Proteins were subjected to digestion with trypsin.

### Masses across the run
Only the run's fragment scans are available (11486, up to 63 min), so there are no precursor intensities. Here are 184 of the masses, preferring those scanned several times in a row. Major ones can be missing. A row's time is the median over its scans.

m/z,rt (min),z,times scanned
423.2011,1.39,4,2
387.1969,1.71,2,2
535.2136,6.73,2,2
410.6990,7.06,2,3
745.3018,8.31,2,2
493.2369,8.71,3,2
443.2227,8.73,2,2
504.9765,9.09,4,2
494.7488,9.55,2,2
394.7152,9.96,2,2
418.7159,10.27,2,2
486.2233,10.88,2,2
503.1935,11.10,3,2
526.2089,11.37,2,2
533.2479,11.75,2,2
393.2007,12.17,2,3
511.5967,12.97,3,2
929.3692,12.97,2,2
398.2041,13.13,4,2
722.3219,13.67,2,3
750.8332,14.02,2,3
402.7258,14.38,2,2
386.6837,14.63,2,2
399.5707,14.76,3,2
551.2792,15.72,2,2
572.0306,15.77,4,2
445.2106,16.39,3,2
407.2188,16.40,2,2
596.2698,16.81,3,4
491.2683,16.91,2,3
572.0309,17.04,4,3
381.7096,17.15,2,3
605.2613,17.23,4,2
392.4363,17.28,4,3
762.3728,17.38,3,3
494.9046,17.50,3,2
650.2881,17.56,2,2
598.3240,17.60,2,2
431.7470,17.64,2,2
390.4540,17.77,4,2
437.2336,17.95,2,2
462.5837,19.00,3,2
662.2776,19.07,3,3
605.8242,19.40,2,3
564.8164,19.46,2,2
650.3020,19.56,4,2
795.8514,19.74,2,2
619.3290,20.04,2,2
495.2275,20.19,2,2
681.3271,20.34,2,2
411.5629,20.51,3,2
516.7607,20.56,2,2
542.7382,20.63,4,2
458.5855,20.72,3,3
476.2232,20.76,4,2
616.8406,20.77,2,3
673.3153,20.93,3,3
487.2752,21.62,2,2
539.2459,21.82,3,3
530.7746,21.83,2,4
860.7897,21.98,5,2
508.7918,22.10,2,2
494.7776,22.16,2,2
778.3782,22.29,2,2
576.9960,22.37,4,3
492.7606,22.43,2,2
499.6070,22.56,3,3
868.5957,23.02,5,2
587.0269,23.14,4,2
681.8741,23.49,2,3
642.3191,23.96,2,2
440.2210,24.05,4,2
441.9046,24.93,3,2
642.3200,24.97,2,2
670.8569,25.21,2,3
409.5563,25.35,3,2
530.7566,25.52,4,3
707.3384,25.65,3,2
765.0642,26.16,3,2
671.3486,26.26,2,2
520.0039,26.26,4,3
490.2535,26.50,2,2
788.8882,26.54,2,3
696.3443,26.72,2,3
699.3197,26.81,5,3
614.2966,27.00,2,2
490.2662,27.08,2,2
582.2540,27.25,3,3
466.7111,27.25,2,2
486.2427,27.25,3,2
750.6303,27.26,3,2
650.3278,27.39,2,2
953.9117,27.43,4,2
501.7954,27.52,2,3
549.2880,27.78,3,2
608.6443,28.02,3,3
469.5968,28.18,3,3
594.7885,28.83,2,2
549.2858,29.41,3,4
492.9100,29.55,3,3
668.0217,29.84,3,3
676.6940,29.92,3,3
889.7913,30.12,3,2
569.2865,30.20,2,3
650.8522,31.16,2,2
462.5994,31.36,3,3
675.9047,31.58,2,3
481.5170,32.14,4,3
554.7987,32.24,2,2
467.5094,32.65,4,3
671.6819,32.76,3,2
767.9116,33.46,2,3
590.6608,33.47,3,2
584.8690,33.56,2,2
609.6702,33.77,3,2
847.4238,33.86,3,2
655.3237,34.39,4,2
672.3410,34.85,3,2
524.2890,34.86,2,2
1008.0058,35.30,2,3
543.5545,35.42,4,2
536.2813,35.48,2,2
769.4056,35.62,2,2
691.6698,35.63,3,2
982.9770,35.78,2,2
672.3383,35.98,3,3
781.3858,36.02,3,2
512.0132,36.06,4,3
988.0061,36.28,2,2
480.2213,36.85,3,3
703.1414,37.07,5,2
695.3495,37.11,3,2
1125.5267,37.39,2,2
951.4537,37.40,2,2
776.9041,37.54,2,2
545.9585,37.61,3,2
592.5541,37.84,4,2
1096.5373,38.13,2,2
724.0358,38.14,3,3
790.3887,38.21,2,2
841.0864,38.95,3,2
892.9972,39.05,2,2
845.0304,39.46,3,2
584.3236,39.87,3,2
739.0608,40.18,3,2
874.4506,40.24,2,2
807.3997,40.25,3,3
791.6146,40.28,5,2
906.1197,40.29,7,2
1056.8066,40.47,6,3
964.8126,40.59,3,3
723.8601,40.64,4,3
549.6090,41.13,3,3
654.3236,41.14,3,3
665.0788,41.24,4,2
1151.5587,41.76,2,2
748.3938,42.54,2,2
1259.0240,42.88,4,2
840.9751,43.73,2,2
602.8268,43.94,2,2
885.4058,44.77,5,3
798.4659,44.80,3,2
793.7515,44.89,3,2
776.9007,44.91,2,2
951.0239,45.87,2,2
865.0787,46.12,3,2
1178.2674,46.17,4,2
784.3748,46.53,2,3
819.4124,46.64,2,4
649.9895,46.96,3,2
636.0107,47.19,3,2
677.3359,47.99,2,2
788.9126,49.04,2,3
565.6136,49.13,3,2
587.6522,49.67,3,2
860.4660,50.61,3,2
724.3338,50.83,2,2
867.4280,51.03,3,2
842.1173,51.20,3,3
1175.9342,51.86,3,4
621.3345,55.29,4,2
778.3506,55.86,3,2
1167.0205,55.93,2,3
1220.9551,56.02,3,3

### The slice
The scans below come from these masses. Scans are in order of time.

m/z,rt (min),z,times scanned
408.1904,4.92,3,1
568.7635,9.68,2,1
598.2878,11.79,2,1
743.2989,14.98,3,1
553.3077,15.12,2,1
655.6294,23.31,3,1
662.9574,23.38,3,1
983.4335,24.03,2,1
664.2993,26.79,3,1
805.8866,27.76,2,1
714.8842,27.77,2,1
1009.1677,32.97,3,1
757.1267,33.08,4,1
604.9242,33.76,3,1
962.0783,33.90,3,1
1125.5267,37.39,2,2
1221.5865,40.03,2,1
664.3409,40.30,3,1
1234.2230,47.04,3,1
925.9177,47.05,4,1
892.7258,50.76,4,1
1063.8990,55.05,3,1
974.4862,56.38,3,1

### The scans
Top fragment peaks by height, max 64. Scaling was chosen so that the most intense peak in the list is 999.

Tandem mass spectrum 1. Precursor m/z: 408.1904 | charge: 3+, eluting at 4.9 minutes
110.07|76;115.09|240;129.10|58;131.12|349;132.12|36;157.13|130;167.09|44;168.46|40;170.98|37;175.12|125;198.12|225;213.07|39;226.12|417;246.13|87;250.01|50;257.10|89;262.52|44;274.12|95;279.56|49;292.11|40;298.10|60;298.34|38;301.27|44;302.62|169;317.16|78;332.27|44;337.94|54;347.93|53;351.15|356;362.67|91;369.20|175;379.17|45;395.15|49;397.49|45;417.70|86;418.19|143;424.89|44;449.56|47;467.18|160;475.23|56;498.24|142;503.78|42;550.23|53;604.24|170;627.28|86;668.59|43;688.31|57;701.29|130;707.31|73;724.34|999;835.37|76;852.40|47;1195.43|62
Annotation:
immonium H	110.07
y1	175.12
a2	246.13
b2	274.12
y7+++	317.16
y5++	362.67
y2	369.20
y6-H2O++	417.70
y6-NH3++	418.19
y7++	475.23
y3	498.24
int. PEEH(cam)	550.23
y4	627.28
y5	724.34
y6-NH3	835.37
y6	852.40
Peptide call: IC(cam)PQPEEH(cam)R
Match probability: 40%

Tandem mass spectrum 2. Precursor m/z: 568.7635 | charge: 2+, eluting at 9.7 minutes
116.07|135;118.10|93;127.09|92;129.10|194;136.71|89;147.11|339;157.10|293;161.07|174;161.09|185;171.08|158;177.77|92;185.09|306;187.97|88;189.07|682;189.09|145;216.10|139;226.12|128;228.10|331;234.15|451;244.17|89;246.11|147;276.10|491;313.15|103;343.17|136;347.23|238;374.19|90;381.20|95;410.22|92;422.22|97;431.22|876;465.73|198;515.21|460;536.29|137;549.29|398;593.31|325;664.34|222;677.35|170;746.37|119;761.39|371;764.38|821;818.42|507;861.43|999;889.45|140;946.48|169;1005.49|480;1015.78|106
Annotation:
y1-H2O	129.10
y1	147.11
int. SP-CO	157.10
a2	161.07
int. SP	185.09
b2	189.07
int. SQ	216.10
y2	234.15
b3	276.10
int. PSQ	313.15
y3	347.23
y8-H2O++	422.22
y8++	431.22
y9-H2O++	465.73
int. PSQSD	515.21
y5	549.29
y6	677.35
y7-H2O	746.37
y7	764.38
y8	861.43
y10	1005.49
Peptide call: MGSPSQSDISK
Match probability: 99%

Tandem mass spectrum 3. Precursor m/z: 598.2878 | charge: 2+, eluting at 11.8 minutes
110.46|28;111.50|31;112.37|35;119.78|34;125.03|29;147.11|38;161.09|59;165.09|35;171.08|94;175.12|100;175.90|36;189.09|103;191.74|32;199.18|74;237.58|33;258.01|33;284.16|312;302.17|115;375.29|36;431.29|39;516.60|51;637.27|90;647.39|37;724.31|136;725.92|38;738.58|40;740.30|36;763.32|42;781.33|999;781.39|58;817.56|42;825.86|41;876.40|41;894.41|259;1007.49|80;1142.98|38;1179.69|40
Annotation:
a2	161.09
b2-H2O	171.08
y1	175.12
b2	189.09
b3-H2O	284.16
b3	302.17
y5	637.27
y6	724.31
y7-H2O	763.32
y7	781.33
y8-H2O	876.40
y8	894.41
y9	1007.49
Peptide call: STLIGSSQSC(cam)R
Match probability: 99%

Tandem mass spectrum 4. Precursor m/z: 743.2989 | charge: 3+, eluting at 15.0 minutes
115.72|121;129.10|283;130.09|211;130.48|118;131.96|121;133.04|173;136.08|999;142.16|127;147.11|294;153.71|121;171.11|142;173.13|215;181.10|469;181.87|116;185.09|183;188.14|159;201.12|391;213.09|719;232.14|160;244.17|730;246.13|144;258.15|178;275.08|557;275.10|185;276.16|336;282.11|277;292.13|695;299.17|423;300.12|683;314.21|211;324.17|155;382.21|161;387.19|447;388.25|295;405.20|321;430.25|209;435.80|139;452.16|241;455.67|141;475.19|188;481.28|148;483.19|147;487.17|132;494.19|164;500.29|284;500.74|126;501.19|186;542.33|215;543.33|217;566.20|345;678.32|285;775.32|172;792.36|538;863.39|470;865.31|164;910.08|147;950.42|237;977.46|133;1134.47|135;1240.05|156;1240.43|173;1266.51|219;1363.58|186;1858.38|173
Annotation:
y1-H2O	129.10
y1-NH3	130.09
immonium C(cam)	133.04
immonium Y	136.08
y1	147.11
y2-H2O	258.15
b2-NH3	275.10
y2	276.16
int. PDS-H2O	282.11
b2	292.13
int. PDS	300.12
y3-H2O	387.19
y3	405.20
b3	452.16
int. PDSNS	501.19
b4	566.20
y5	678.32
y6-NH3	775.32
y6	792.36
y7	863.39
b7	865.31
y8	950.42
y10-NH3	1134.47
y11	1266.51
y12	1363.58
Peptide call: YQC(cam)NPDSPDSNSANC(cam)IEEK
Match probability: 99%

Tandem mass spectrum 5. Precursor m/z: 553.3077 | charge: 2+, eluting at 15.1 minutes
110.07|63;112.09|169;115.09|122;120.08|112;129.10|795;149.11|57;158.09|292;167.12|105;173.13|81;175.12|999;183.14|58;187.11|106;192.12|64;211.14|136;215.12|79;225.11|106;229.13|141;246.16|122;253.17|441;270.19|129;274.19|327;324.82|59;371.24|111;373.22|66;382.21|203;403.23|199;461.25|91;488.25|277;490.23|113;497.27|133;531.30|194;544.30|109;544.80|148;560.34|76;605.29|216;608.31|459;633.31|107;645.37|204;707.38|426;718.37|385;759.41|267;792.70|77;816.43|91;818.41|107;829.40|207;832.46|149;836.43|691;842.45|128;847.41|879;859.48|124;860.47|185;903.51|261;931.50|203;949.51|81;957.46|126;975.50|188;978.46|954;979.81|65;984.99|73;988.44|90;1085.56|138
Annotation:
immonium R-NH3	112.09
immonium F	120.08
y1-NH3	158.09
y1	175.12
y2-NH3	229.13
y2	246.16
b2-NH3	253.17
b2	270.19
a3	371.24
b3-NH3	382.21
y4	461.25
y8-NH3++	488.25
int. EVFN	490.23
parent-H2O++	544.30
parent-NH3++	544.80
y5	608.31
b5	645.37
y6	707.38
b6	759.41
y7-H2O	818.41
a7	832.46
y7	836.43
b7-H2O	842.45
b7	860.47
a8	903.51
b8	931.50
y8-NH3	975.50
Peptide call: LREVFNTAR
Match probability: 99%
Probable co-eluting peptide: KMELSDEVR (2+), giving y2 274.19, y3 403.23, y5 605.29, y6 718.37, y7 847.41, y8 978.46

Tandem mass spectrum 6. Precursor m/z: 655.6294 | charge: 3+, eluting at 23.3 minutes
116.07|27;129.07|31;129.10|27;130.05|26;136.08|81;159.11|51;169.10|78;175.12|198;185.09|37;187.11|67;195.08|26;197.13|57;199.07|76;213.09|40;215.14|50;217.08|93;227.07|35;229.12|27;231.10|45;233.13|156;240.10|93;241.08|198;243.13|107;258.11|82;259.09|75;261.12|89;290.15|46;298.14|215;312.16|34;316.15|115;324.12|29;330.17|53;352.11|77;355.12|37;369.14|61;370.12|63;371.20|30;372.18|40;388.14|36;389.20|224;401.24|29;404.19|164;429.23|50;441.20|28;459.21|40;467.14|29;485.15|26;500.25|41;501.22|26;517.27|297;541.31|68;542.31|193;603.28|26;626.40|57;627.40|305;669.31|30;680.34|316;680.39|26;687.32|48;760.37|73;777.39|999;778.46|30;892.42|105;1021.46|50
Annotation:
immonium Y	136.08
a2	159.11
b2-H2O	169.10
y1	175.12
int. DP-CO	185.09
b2	187.11
int. SE-H2O	199.07
int. DP	213.09
int. EI-CO	215.14
int. SE	217.08
int. EE-CO	231.10
int. PY-CO	233.13
int. EQ-H2O	240.10
int. EE-H2O	241.08
int. EI	243.13
int. EQ	258.11
int. EE	259.09
int. PY	261.12
y2	290.15
b3-H2O	298.14
int. SEI-H2O	312.16
b3	316.15
int. SEI	330.17
int. EEE-H2O	370.12
int. EIE	372.18
int. EEE	388.14
y6++	389.20
a4	401.24
y3	404.19
b4	429.23
int. SEIE	459.21
y4-NH3	500.25
int. EIEE	501.22
y4	517.27
int. PYLND	603.28
b6-H2O	669.31
y5	680.34
b6	687.32
y6-NH3	760.37
y6	777.39
y7	892.42
y8	1021.46
Peptide call: VSEIEEEQEDPYLNDR
Match probability: 99%

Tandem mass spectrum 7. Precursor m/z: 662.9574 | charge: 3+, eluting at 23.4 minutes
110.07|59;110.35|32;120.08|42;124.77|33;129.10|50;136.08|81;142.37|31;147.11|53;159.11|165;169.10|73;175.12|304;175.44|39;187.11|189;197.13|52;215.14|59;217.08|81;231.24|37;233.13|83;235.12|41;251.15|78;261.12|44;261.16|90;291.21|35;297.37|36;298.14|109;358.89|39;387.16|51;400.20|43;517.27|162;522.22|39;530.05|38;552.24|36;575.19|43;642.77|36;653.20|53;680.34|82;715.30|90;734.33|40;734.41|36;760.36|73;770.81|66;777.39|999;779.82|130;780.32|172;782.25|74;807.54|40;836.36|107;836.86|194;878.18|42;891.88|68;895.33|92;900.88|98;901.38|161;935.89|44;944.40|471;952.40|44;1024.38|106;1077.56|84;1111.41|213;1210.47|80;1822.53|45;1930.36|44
Against scan 6, the neutral mass is about 21.98 Da heavier. Shared peaks include that scan's b2, y1, y4, y5 and y6.
Annotation:
immonium Y	136.08
a2	159.11
b2-H2O	169.10
y1	175.12
b2	187.11
int. SE	217.08
int. PY-CO	233.13
int. PY	261.12
b3-H2O	298.14
y3-NH3	387.16
y4	517.27
y8++	522.22
y5	680.34
y11++	715.30
y6-NH3	760.36
y12-H2O++	770.81
y6	777.39
y12++	779.82
y12++ 13C	780.32
y13++	836.36
y13++ 13C	836.86
y14-H2O++	891.88
y14++	900.88
y14++ 13C	901.38
y15-NH3++	935.89
y15++	944.40
b10	1210.47
Peptide call: VSEIEEEQEDPYLNDR, carrying a sodium ion in place of a proton (+21.982 Da) at an undetermined site
Match probability: 90%

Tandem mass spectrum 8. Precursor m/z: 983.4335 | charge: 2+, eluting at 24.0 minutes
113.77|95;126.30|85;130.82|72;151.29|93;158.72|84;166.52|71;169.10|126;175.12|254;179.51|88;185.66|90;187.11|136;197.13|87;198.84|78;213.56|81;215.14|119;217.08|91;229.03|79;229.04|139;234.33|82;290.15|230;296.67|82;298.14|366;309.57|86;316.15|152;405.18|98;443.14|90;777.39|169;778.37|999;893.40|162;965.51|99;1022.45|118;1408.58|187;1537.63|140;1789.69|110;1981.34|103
Against scan 6, the neutral mass is about 0.99 Da heavier. The peaks in common include that scan's b2, b3, y1 and y2. Shifted by that mass: scan 6's y3 to 405.18, y6 to 778.37, y7 to 893.40, y8 to 1022.45.
Annotation:
b2-H2O	169.10
y1	175.12
b2	187.11
int. SE	217.08
y2	290.15
b3-H2O	298.14
b3	316.15
y3	405.18
y6	778.37
y7	893.40
y8	1022.45
y11	1408.58
y12	1537.63
Peptide call: VSEIEEEQEDPYLN(deam)DR
Match probability: 99%

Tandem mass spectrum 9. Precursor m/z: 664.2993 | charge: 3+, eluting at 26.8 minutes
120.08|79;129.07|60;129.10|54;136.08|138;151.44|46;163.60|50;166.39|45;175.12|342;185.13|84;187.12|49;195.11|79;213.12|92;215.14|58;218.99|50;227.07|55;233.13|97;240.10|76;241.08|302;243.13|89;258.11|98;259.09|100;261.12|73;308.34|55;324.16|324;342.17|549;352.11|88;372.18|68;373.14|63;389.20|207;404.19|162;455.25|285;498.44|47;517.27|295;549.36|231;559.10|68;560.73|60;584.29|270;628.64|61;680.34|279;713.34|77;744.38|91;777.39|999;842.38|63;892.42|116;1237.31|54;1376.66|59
Against scan 6, the neutral mass is about 26.01 Da heavier. The peaks in common include that scan's y1, y3, y4, y5, y6, y6++ and y7. Moved by the same mass: that scan's b2 to 213.12, b3 to 342.17, b4 to 455.25, b6 to 713.34.
Annotation:
immonium Y	136.08
y1	175.12
a2	185.13
b2-H2O	195.11
b2	213.12
int. EI-CO	215.14
int. PY-CO	233.13
int. EQ-H2O	240.10
int. EE-H2O	241.08
int. EI	243.13
int. EQ	258.11
int. EE	259.09
int. PY	261.12
b3-H2O	324.16
b3	342.17
int. EIE	372.18
int. QED	373.14
y6++	389.20
y3	404.19
b4	455.25
y4	517.27
b5	584.29
y5	680.34
b6	713.34
y6	777.39
b7	842.38
y7	892.42
Peptide call: (+26)-VSEIEEEQEDPYLNDR
Match probability: 90%

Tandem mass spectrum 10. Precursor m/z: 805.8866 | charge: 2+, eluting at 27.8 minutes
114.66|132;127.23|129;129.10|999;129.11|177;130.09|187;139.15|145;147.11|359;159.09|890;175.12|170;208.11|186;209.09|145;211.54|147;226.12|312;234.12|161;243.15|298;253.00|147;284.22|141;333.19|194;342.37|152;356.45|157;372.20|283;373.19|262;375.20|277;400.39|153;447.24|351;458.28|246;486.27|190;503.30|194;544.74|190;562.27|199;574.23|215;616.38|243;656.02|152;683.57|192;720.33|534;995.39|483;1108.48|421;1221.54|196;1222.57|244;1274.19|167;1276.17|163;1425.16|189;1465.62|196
Annotation:
y1-H2O	129.10
y1-NH3	130.09
y1	147.11
immonium W	159.09
b2-NH3	226.12
b2	243.15
y2	333.19
b3-H2O	372.20
b3-NH3	373.19
int. NFL	375.20
y3	447.24
b4-NH3	486.27
b4	503.30
y4	562.27
b5	616.38
y6	720.33
y8	995.39
y9	1108.48
Peptide call: KNFLIC(cam)DGTDNWK
Match probability: 99%

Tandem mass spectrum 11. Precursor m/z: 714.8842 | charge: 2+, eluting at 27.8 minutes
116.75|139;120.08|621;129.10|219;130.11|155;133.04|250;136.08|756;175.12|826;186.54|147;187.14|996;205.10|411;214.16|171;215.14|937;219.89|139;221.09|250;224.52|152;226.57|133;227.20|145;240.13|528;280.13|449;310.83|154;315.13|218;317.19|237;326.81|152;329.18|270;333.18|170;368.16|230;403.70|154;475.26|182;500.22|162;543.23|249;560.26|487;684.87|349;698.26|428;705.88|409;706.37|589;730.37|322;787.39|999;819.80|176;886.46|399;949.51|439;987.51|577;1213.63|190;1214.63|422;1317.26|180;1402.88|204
Annotation:
immonium C(cam)	133.04
y1	175.12
b3-H2O	240.13
b4	329.18
y4-NH3	543.23
y4	560.26
parent-H2O++	705.88
parent-NH3++	706.37
y6	730.37
y7	787.39
y8	886.46
y9	987.51
Peptide call: GTVAITVGGLPC(cam)QR
Match probability: 99%

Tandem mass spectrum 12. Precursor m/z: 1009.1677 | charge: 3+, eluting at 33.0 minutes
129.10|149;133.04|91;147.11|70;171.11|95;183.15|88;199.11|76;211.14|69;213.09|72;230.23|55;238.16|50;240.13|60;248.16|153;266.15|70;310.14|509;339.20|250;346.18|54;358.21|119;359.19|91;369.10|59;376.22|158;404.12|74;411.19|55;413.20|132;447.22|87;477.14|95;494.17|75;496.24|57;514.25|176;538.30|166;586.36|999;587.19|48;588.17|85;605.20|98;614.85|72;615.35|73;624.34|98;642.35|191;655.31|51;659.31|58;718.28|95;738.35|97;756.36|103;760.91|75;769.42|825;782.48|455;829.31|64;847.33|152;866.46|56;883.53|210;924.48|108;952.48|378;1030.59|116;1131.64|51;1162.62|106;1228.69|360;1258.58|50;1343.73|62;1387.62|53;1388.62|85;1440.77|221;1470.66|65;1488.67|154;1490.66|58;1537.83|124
Annotation:
y1-H2O	129.10
immonium C(cam)	133.04
y1	147.11
int. TP-CO	171.11
int. PI-CO	183.15
int. TP	199.11
int. PI	211.14
int. PD	213.09
y2	248.16
int. PPD	310.14
int. PIQ	339.20
int. PTF	346.18
y3-H2O	358.21
y3-NH3	359.19
y3	376.22
int. C(cam)DQ	404.12
int. TPPD	411.19
int. PSVE	413.20
int. PTFT	447.22
b4	477.14
int. PSVET	514.25
y5	586.36
b5-H2O	587.19
b5-NH3	588.17
b5	605.20
y11++	614.85
y11++ 13C	615.35
int. PPDPTF	655.31
int. PDPTFT	659.31
b6	718.28
y14++	769.42
y7	782.48
b7-H2O	829.31
b7	847.33
y8	883.53
y9	1030.59
y10	1131.64
y11	1228.69
b11	1258.58
y12	1343.73
b12	1387.62
b12 13C	1388.62
y13	1440.77
b13-H2O	1470.66
b13	1488.67
y14	1537.83
Peptide call: SNC(cam)DQLEKPSVETPPDPTFTPVPIQTK
Match probability: 99%

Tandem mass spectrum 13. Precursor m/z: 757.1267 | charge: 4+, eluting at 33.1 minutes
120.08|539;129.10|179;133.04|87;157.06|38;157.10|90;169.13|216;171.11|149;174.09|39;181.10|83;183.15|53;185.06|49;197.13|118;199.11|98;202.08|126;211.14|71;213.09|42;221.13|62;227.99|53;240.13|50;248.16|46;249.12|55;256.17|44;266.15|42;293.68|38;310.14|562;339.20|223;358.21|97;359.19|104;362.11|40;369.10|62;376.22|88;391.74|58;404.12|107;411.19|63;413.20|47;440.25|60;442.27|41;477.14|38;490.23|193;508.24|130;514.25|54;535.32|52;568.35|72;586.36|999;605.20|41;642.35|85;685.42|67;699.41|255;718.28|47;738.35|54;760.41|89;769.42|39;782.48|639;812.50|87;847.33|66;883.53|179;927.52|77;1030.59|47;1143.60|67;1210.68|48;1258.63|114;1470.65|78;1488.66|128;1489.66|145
The same neutral mass as scan 12, at another charge and at about the same time. Recurring here: that scan's b13, y2, y3, y5, y7, y8, y9 and y14++.
Annotation:
immonium F	120.08
y1-H2O	129.10
immonium C(cam)	133.04
int. PV-CO	169.13
int. TP-CO	171.11
a2	174.09
int. TP-H2O	181.10
int. PI-CO	183.15
b2-NH3	185.06
int. PV	197.13
int. TP	199.11
b2	202.08
int. PI	211.14
int. PD	213.09
int. TF-CO	221.13
y2	248.16
int. TF	249.12
y5++	293.68
int. PPD	310.14
int. PIQ	339.20
y3-H2O	358.21
y3-NH3	359.19
b3	362.11
y3	376.22
y7++	391.74
int. C(cam)DQ	404.12
int. TPPD	411.19
int. PSVE	413.20
int. PIQT	440.25
y8++	442.27
b4	477.14
int. PPDPT	508.24
int. PSVET	514.25
int. PVPIQ	535.32
y5-H2O	568.35
y5	586.36
b5	605.20
y6	685.42
b6	718.28
y14-H2O++	760.41
y14++	769.42
y7	782.48
b7	847.33
y8	883.53
y9	1030.59
y11-H2O	1210.68
b13-H2O	1470.65
b13	1488.66
b13 13C	1489.66
Peptide call: SNC(cam)DQLEKPSVETPPDPTFTPVPIQTK
Match probability: 99%

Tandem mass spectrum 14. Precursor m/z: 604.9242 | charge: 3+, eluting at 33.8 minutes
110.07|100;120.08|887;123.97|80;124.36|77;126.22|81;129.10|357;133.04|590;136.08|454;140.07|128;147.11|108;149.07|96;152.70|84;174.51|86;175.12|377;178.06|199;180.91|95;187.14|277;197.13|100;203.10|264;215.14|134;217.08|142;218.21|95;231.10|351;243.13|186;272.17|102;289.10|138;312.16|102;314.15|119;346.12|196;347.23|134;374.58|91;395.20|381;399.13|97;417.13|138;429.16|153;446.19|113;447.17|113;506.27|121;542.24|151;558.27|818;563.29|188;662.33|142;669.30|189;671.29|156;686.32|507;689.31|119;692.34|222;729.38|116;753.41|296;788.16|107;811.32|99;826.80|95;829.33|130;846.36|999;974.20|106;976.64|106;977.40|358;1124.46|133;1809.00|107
Annotation:
immonium F	120.08
immonium C(cam)	133.04
immonium Y	136.08
y1	175.12
int. TI-CO	187.14
int. TI-H2O	197.13
a2	203.10
int. TI	215.14
int. DT	217.08
b2	231.10
int. IE	243.13
int. C(cam)Q	289.10
b3	346.12
y3	395.20
b4-H2O	429.16
b4	447.17
b5-H2O	542.24
y4	558.27
y5-NH3	669.30
b6-H2O	671.29
y5	686.32
b6	689.31
y6-NH3	829.33
y6	846.36
y7	977.40
y8	1124.46
Peptide call: TEDTIEFMC(cam)QYGYR
Match probability: 99%

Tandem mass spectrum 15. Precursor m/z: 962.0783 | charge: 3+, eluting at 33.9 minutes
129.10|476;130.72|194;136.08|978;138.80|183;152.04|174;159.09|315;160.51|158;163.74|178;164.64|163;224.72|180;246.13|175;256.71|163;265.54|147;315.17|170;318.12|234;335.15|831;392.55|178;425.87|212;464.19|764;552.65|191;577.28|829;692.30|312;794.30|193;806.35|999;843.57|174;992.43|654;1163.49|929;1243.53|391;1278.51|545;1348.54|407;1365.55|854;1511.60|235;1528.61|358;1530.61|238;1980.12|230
Annotation:
immonium Y	136.08
immonium W	159.09
b3	315.17
y2-NH3	318.12
y2	335.15
y3	464.19
y4	577.28
y5	692.30
y6	806.35
y7	992.43
y9	1163.49
b11	1243.53
y10	1278.51
y11-NH3	1348.54
y11	1365.55
y12-NH3	1511.60
y12	1528.61
Peptide call: AKDEGPENC(cam)LEIYSDGNWNDIEC(cam)R
Match probability: 98%

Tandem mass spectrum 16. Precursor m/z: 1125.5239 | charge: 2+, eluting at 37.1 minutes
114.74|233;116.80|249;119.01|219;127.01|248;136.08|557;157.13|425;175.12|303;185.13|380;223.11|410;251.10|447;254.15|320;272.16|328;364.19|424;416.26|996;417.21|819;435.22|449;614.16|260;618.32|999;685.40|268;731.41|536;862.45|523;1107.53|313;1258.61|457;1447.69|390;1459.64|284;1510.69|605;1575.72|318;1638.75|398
Annotation:
immonium Y	136.08
a2	157.13
y1	175.12
b2	185.13
int. SY-CO	223.11
int. SY	251.10
b3-H2O	254.15
b3	272.16
int. LSY	364.19
y3	416.26
b4-H2O	417.21
b4	435.22
y5	618.32
y6	731.41
y7	862.45
y13-CH4SO	1510.69
y14-CH4SO	1638.75
Peptide call: ALSYLQSTM(ox)M(ox)TEMLSDLQR
Match probability: 90%

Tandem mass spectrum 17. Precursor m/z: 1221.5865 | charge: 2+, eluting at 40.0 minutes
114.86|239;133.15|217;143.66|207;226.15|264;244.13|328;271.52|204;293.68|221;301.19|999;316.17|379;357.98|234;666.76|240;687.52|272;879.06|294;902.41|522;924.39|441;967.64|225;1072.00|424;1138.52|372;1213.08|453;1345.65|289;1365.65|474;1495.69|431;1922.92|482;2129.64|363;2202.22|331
Annotation:
y2-H2O	226.15
b2	244.13
y3	301.19
int. PFA	316.17
y8	924.39
y10	1138.52
parent-NH3++	1213.08
y12	1365.65
y17	1922.92
Peptide call: KDEFPFALEVQTLPQTC(cam)DGPK + a sodium ion in place of a proton (+21.982 Da) (site open)
Match probability: 40%

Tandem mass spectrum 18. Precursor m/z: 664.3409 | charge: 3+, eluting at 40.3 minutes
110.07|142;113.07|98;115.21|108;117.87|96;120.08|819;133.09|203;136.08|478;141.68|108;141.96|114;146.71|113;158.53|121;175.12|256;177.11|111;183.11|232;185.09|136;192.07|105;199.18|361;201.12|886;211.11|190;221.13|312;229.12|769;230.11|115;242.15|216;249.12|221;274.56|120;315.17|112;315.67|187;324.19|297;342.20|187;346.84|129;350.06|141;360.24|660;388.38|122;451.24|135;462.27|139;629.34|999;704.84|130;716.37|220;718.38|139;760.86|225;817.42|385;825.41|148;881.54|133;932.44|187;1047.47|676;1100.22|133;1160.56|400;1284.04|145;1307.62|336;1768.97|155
Annotation:
immonium F	120.08
y1	175.12
int. SP	185.09
a2	201.12
b2-H2O	211.11
int. TF-CO	221.13
b2	229.12
int. QT	230.11
int. LQ	242.15
int. TF	249.12
y5++	315.17
b3-H2O	324.19
b3	342.20
y2	360.24
y5	629.34
y12++	704.84
y6	716.37
y7	817.42
y14++	825.41
y8	932.44
y9	1047.47
y10	1160.56
y11	1307.62
Peptide call: EVLLQTFLDDTSPGDK(cam)R
Match probability: 90%

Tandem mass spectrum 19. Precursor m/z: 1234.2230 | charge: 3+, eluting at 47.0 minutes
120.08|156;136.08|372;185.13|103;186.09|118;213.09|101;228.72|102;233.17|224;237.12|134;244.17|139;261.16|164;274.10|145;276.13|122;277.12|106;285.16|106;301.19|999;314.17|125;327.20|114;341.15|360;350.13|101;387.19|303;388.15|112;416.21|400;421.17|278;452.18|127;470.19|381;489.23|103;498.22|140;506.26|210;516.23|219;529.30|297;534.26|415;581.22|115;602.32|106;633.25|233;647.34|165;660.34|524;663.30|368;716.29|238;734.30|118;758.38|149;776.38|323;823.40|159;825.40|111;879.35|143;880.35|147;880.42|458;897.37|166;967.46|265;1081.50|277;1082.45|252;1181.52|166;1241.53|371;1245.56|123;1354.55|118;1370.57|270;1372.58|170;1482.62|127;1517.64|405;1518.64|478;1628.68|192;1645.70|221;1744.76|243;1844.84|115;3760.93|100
Annotation:
immonium F	120.08
immonium Y	136.08
int. AL	185.13
int. GQ	186.09
int. PD	213.09
a2	233.17
y2	244.17
b2	261.16
int. SDA	274.10
int. QF	276.13
int. FE	277.12
int. GQV	285.16
y3	301.19
int. ALE	314.17
int. QVV	327.20
int. PDQ	341.15
int. FSD	350.13
int. SDAL	387.19
y4	416.21
int. QEY	421.17
int. EPDQ	470.19
a5	506.26
y5	529.30
b5	534.26
int. PDQEY	633.25
b6	647.34
y6	660.34
int. PDQEYT	734.30
b7-H2O	758.38
b7	776.38
y7	823.40
y8	880.42
y9	967.46
y10	1081.50
y11	1241.53
b11	1245.56
y12	1370.57
y13	1517.64
y26-H2O++	1518.64
y14-NH3	1628.68
y14	1645.70
y15	1744.76
Peptide call: IFSDALEPDQEYTYGQVVQFEC(cam)NSGYMLDGPK
Match probability: 99%

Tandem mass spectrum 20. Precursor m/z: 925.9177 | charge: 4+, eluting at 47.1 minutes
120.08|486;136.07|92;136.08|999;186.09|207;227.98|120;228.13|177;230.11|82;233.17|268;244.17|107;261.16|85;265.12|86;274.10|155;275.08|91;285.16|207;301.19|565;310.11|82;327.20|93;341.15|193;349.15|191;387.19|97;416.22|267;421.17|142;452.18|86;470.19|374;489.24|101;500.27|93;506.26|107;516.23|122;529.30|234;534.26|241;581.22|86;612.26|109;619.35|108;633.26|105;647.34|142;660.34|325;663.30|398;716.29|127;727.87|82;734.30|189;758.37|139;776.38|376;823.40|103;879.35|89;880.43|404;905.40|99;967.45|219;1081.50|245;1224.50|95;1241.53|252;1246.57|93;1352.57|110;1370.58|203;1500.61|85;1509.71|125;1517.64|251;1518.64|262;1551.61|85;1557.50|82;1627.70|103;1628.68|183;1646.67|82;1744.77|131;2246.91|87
The same neutral mass as scan 19, in a different charge state and at about the same time. Shared peaks include that scan's y7, y8, y9, y10, y11, y12, y13 and y15.
Annotation:
immonium F	120.08
immonium Y	136.08
int. GQ	186.09
int. QV	228.13
a2	233.17
y2	244.17
b2	261.16
int. YT	265.12
int. SDA	274.10
int. C(cam)N	275.08
int. GQV	285.16
y3	301.19
int. QVV	327.20
int. PDQ	341.15
int. YGQ	349.15
int. SDAL	387.19
y4	416.22
int. QEY	421.17
int. EPDQ	470.19
a5	506.26
y5	529.30
b5	534.26
y11-H2O++	612.26
a6	619.35
int. PDQEY	633.26
b6	647.34
y6	660.34
int. PDQEYT	734.30
b7-H2O	758.37
b7	776.38
y7	823.40
y8	880.43
y9	967.45
y10	1081.50
y11-NH3	1224.50
y11	1241.53
y12-H2O	1352.57
y12	1370.58
y13-NH3	1500.61
y13	1517.64
y13 13C	1518.64
y14-H2O	1627.70
y14-NH3	1628.68
y15	1744.77
Peptide call: IFSDALEPDQEYTYGQVVQFEC(cam)NSGYMLDGPK
Match probability: 99%

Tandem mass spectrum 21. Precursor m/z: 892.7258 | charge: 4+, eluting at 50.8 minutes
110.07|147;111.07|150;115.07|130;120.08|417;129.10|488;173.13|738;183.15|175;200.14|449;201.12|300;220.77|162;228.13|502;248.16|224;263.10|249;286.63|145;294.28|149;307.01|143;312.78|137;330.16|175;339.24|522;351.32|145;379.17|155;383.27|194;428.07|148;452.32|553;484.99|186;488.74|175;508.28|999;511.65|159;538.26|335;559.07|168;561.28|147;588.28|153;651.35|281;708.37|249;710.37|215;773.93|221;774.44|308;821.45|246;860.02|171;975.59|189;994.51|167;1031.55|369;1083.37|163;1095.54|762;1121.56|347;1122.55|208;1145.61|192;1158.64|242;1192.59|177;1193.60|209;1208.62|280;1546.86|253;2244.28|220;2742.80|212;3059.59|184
Annotation:
immonium H	110.07
immonium F	120.08
y1-H2O	129.10
a2	173.13
int. IN-CO	200.14
b2	201.12
int. IN	228.13
y2	248.16
int. DF	263.10
b3	330.16
int. PLK	339.24
int. IPLK	452.32
y4	508.28
b5	538.26
b11++	561.28
b12-NH3++	588.28
b6	651.35
b7	708.37
b14++	710.37
y13++	773.93
y13++ 13C	774.44
b8	821.45
y9-CH4SO	1031.55
y9	1095.54
b11	1121.56
b12	1192.59
b12 13C	1193.60
y10	1208.62
y13	1546.86
Peptide call: SIEAHIGINGEANLDFLNIPLKIPEM(ox)TLPYTK
Match probability: 90%

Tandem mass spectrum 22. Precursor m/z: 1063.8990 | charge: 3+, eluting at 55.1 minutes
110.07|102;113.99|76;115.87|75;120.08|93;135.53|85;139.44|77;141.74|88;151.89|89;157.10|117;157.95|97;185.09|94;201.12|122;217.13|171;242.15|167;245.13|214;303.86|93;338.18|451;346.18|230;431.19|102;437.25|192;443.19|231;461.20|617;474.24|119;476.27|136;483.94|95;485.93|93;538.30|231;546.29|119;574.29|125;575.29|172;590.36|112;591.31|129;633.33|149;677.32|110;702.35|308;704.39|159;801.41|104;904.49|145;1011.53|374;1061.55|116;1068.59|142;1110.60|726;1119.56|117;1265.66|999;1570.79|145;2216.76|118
Annotation:
immonium H	110.07
immonium F	120.08
int. PS-CO	157.10
int. PS	185.09
b2	201.12
int. PF-CO	217.13
int. LQ	242.15
int. PF	245.13
b3	338.18
int. PTF	346.18
b4	437.25
int. PFTD	461.20
int. PTFQ	474.24
y4	476.27
b5	538.30
int. PFTDL	574.29
y11++	633.33
int. PFTDLQ	702.35
y6	704.39
b9	1011.53
b10	1110.60
y11	1265.66
b14	1570.79
Peptide call: SIHVTPTFQVPFTDLQIPSYTLDLSEIK
Match probability: 90%

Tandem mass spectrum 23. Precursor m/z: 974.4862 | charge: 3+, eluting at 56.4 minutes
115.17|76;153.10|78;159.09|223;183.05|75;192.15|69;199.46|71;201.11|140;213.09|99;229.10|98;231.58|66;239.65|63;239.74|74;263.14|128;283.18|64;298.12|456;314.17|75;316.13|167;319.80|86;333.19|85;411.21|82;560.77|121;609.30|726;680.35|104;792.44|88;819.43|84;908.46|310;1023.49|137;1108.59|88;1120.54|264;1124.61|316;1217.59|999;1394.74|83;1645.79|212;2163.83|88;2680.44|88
Annotation:
int. PM-CO	201.11
int. PD	213.09
int. PM	229.10
y2	263.14
int. PMS-H2O	298.12
int. LEA	314.17
int. PMS	316.13
y9++	560.77
y10++	609.30
y5	680.35
y7	908.46
y8	1023.49
y9	1120.54
y10	1217.59
y14	1645.79
Peptide call: GTEAVGSTFLEAIPMSLPPDVEFNRPF
Match probability: 90%

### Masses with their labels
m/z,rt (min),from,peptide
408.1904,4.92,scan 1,IC(cam)PQPEEH(cam)R (only a guess)
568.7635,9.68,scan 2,MGSPSQSDISK
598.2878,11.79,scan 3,STLIGSSQSC(cam)R
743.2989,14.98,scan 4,YQC(cam)NPDSPDSNSANC(cam)IEEK
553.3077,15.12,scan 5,LREVFNTAR
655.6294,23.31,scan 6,VSEIEEEQEDPYLNDR
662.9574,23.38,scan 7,VSEIEEEQEDPYLNDR with a sodium ion in place of a proton (+21.982 Da); the site is not settled
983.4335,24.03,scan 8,VSEIEEEQEDPYLN(deam)DR
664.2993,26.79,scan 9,(+26)-VSEIEEEQEDPYLNDR
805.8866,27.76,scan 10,KNFLIC(cam)DGTDNWK
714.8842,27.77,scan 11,GTVAITVGGLPC(cam)QR
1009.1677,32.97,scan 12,SNC(cam)DQLEKPSVETPPDPTFTPVPIQTK
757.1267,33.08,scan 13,SNC(cam)DQLEKPSVETPPDPTFTPVPIQTK
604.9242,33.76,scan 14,TEDTIEFMC(cam)QYGYR
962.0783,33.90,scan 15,AKDEGPENC(cam)LEIYSDGNWNDIEC(cam)R
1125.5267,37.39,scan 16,ALSYLQSTM(ox)M(ox)TEMLSDLQR
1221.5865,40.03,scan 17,KDEFPFALEVQTLPQTC(cam)DGPK with a sodium ion in place of a proton (+21.982 Da); the site is not settled (only a guess)
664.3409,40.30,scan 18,EVLLQTFLDDTSPGDK(cam)R
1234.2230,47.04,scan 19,IFSDALEPDQEYTYGQVVQFEC(cam)NSGYMLDGPK
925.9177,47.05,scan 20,IFSDALEPDQEYTYGQVVQFEC(cam)NSGYMLDGPK
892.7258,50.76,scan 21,SIEAHIGINGEANLDFLNIPLKIPEM(ox)TLPYTK
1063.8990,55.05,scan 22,SIHVTPTFQVPFTDLQIPSYTLDLSEIK
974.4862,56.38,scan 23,GTEAVGSTFLEAIPMSLPPDVEFNRPF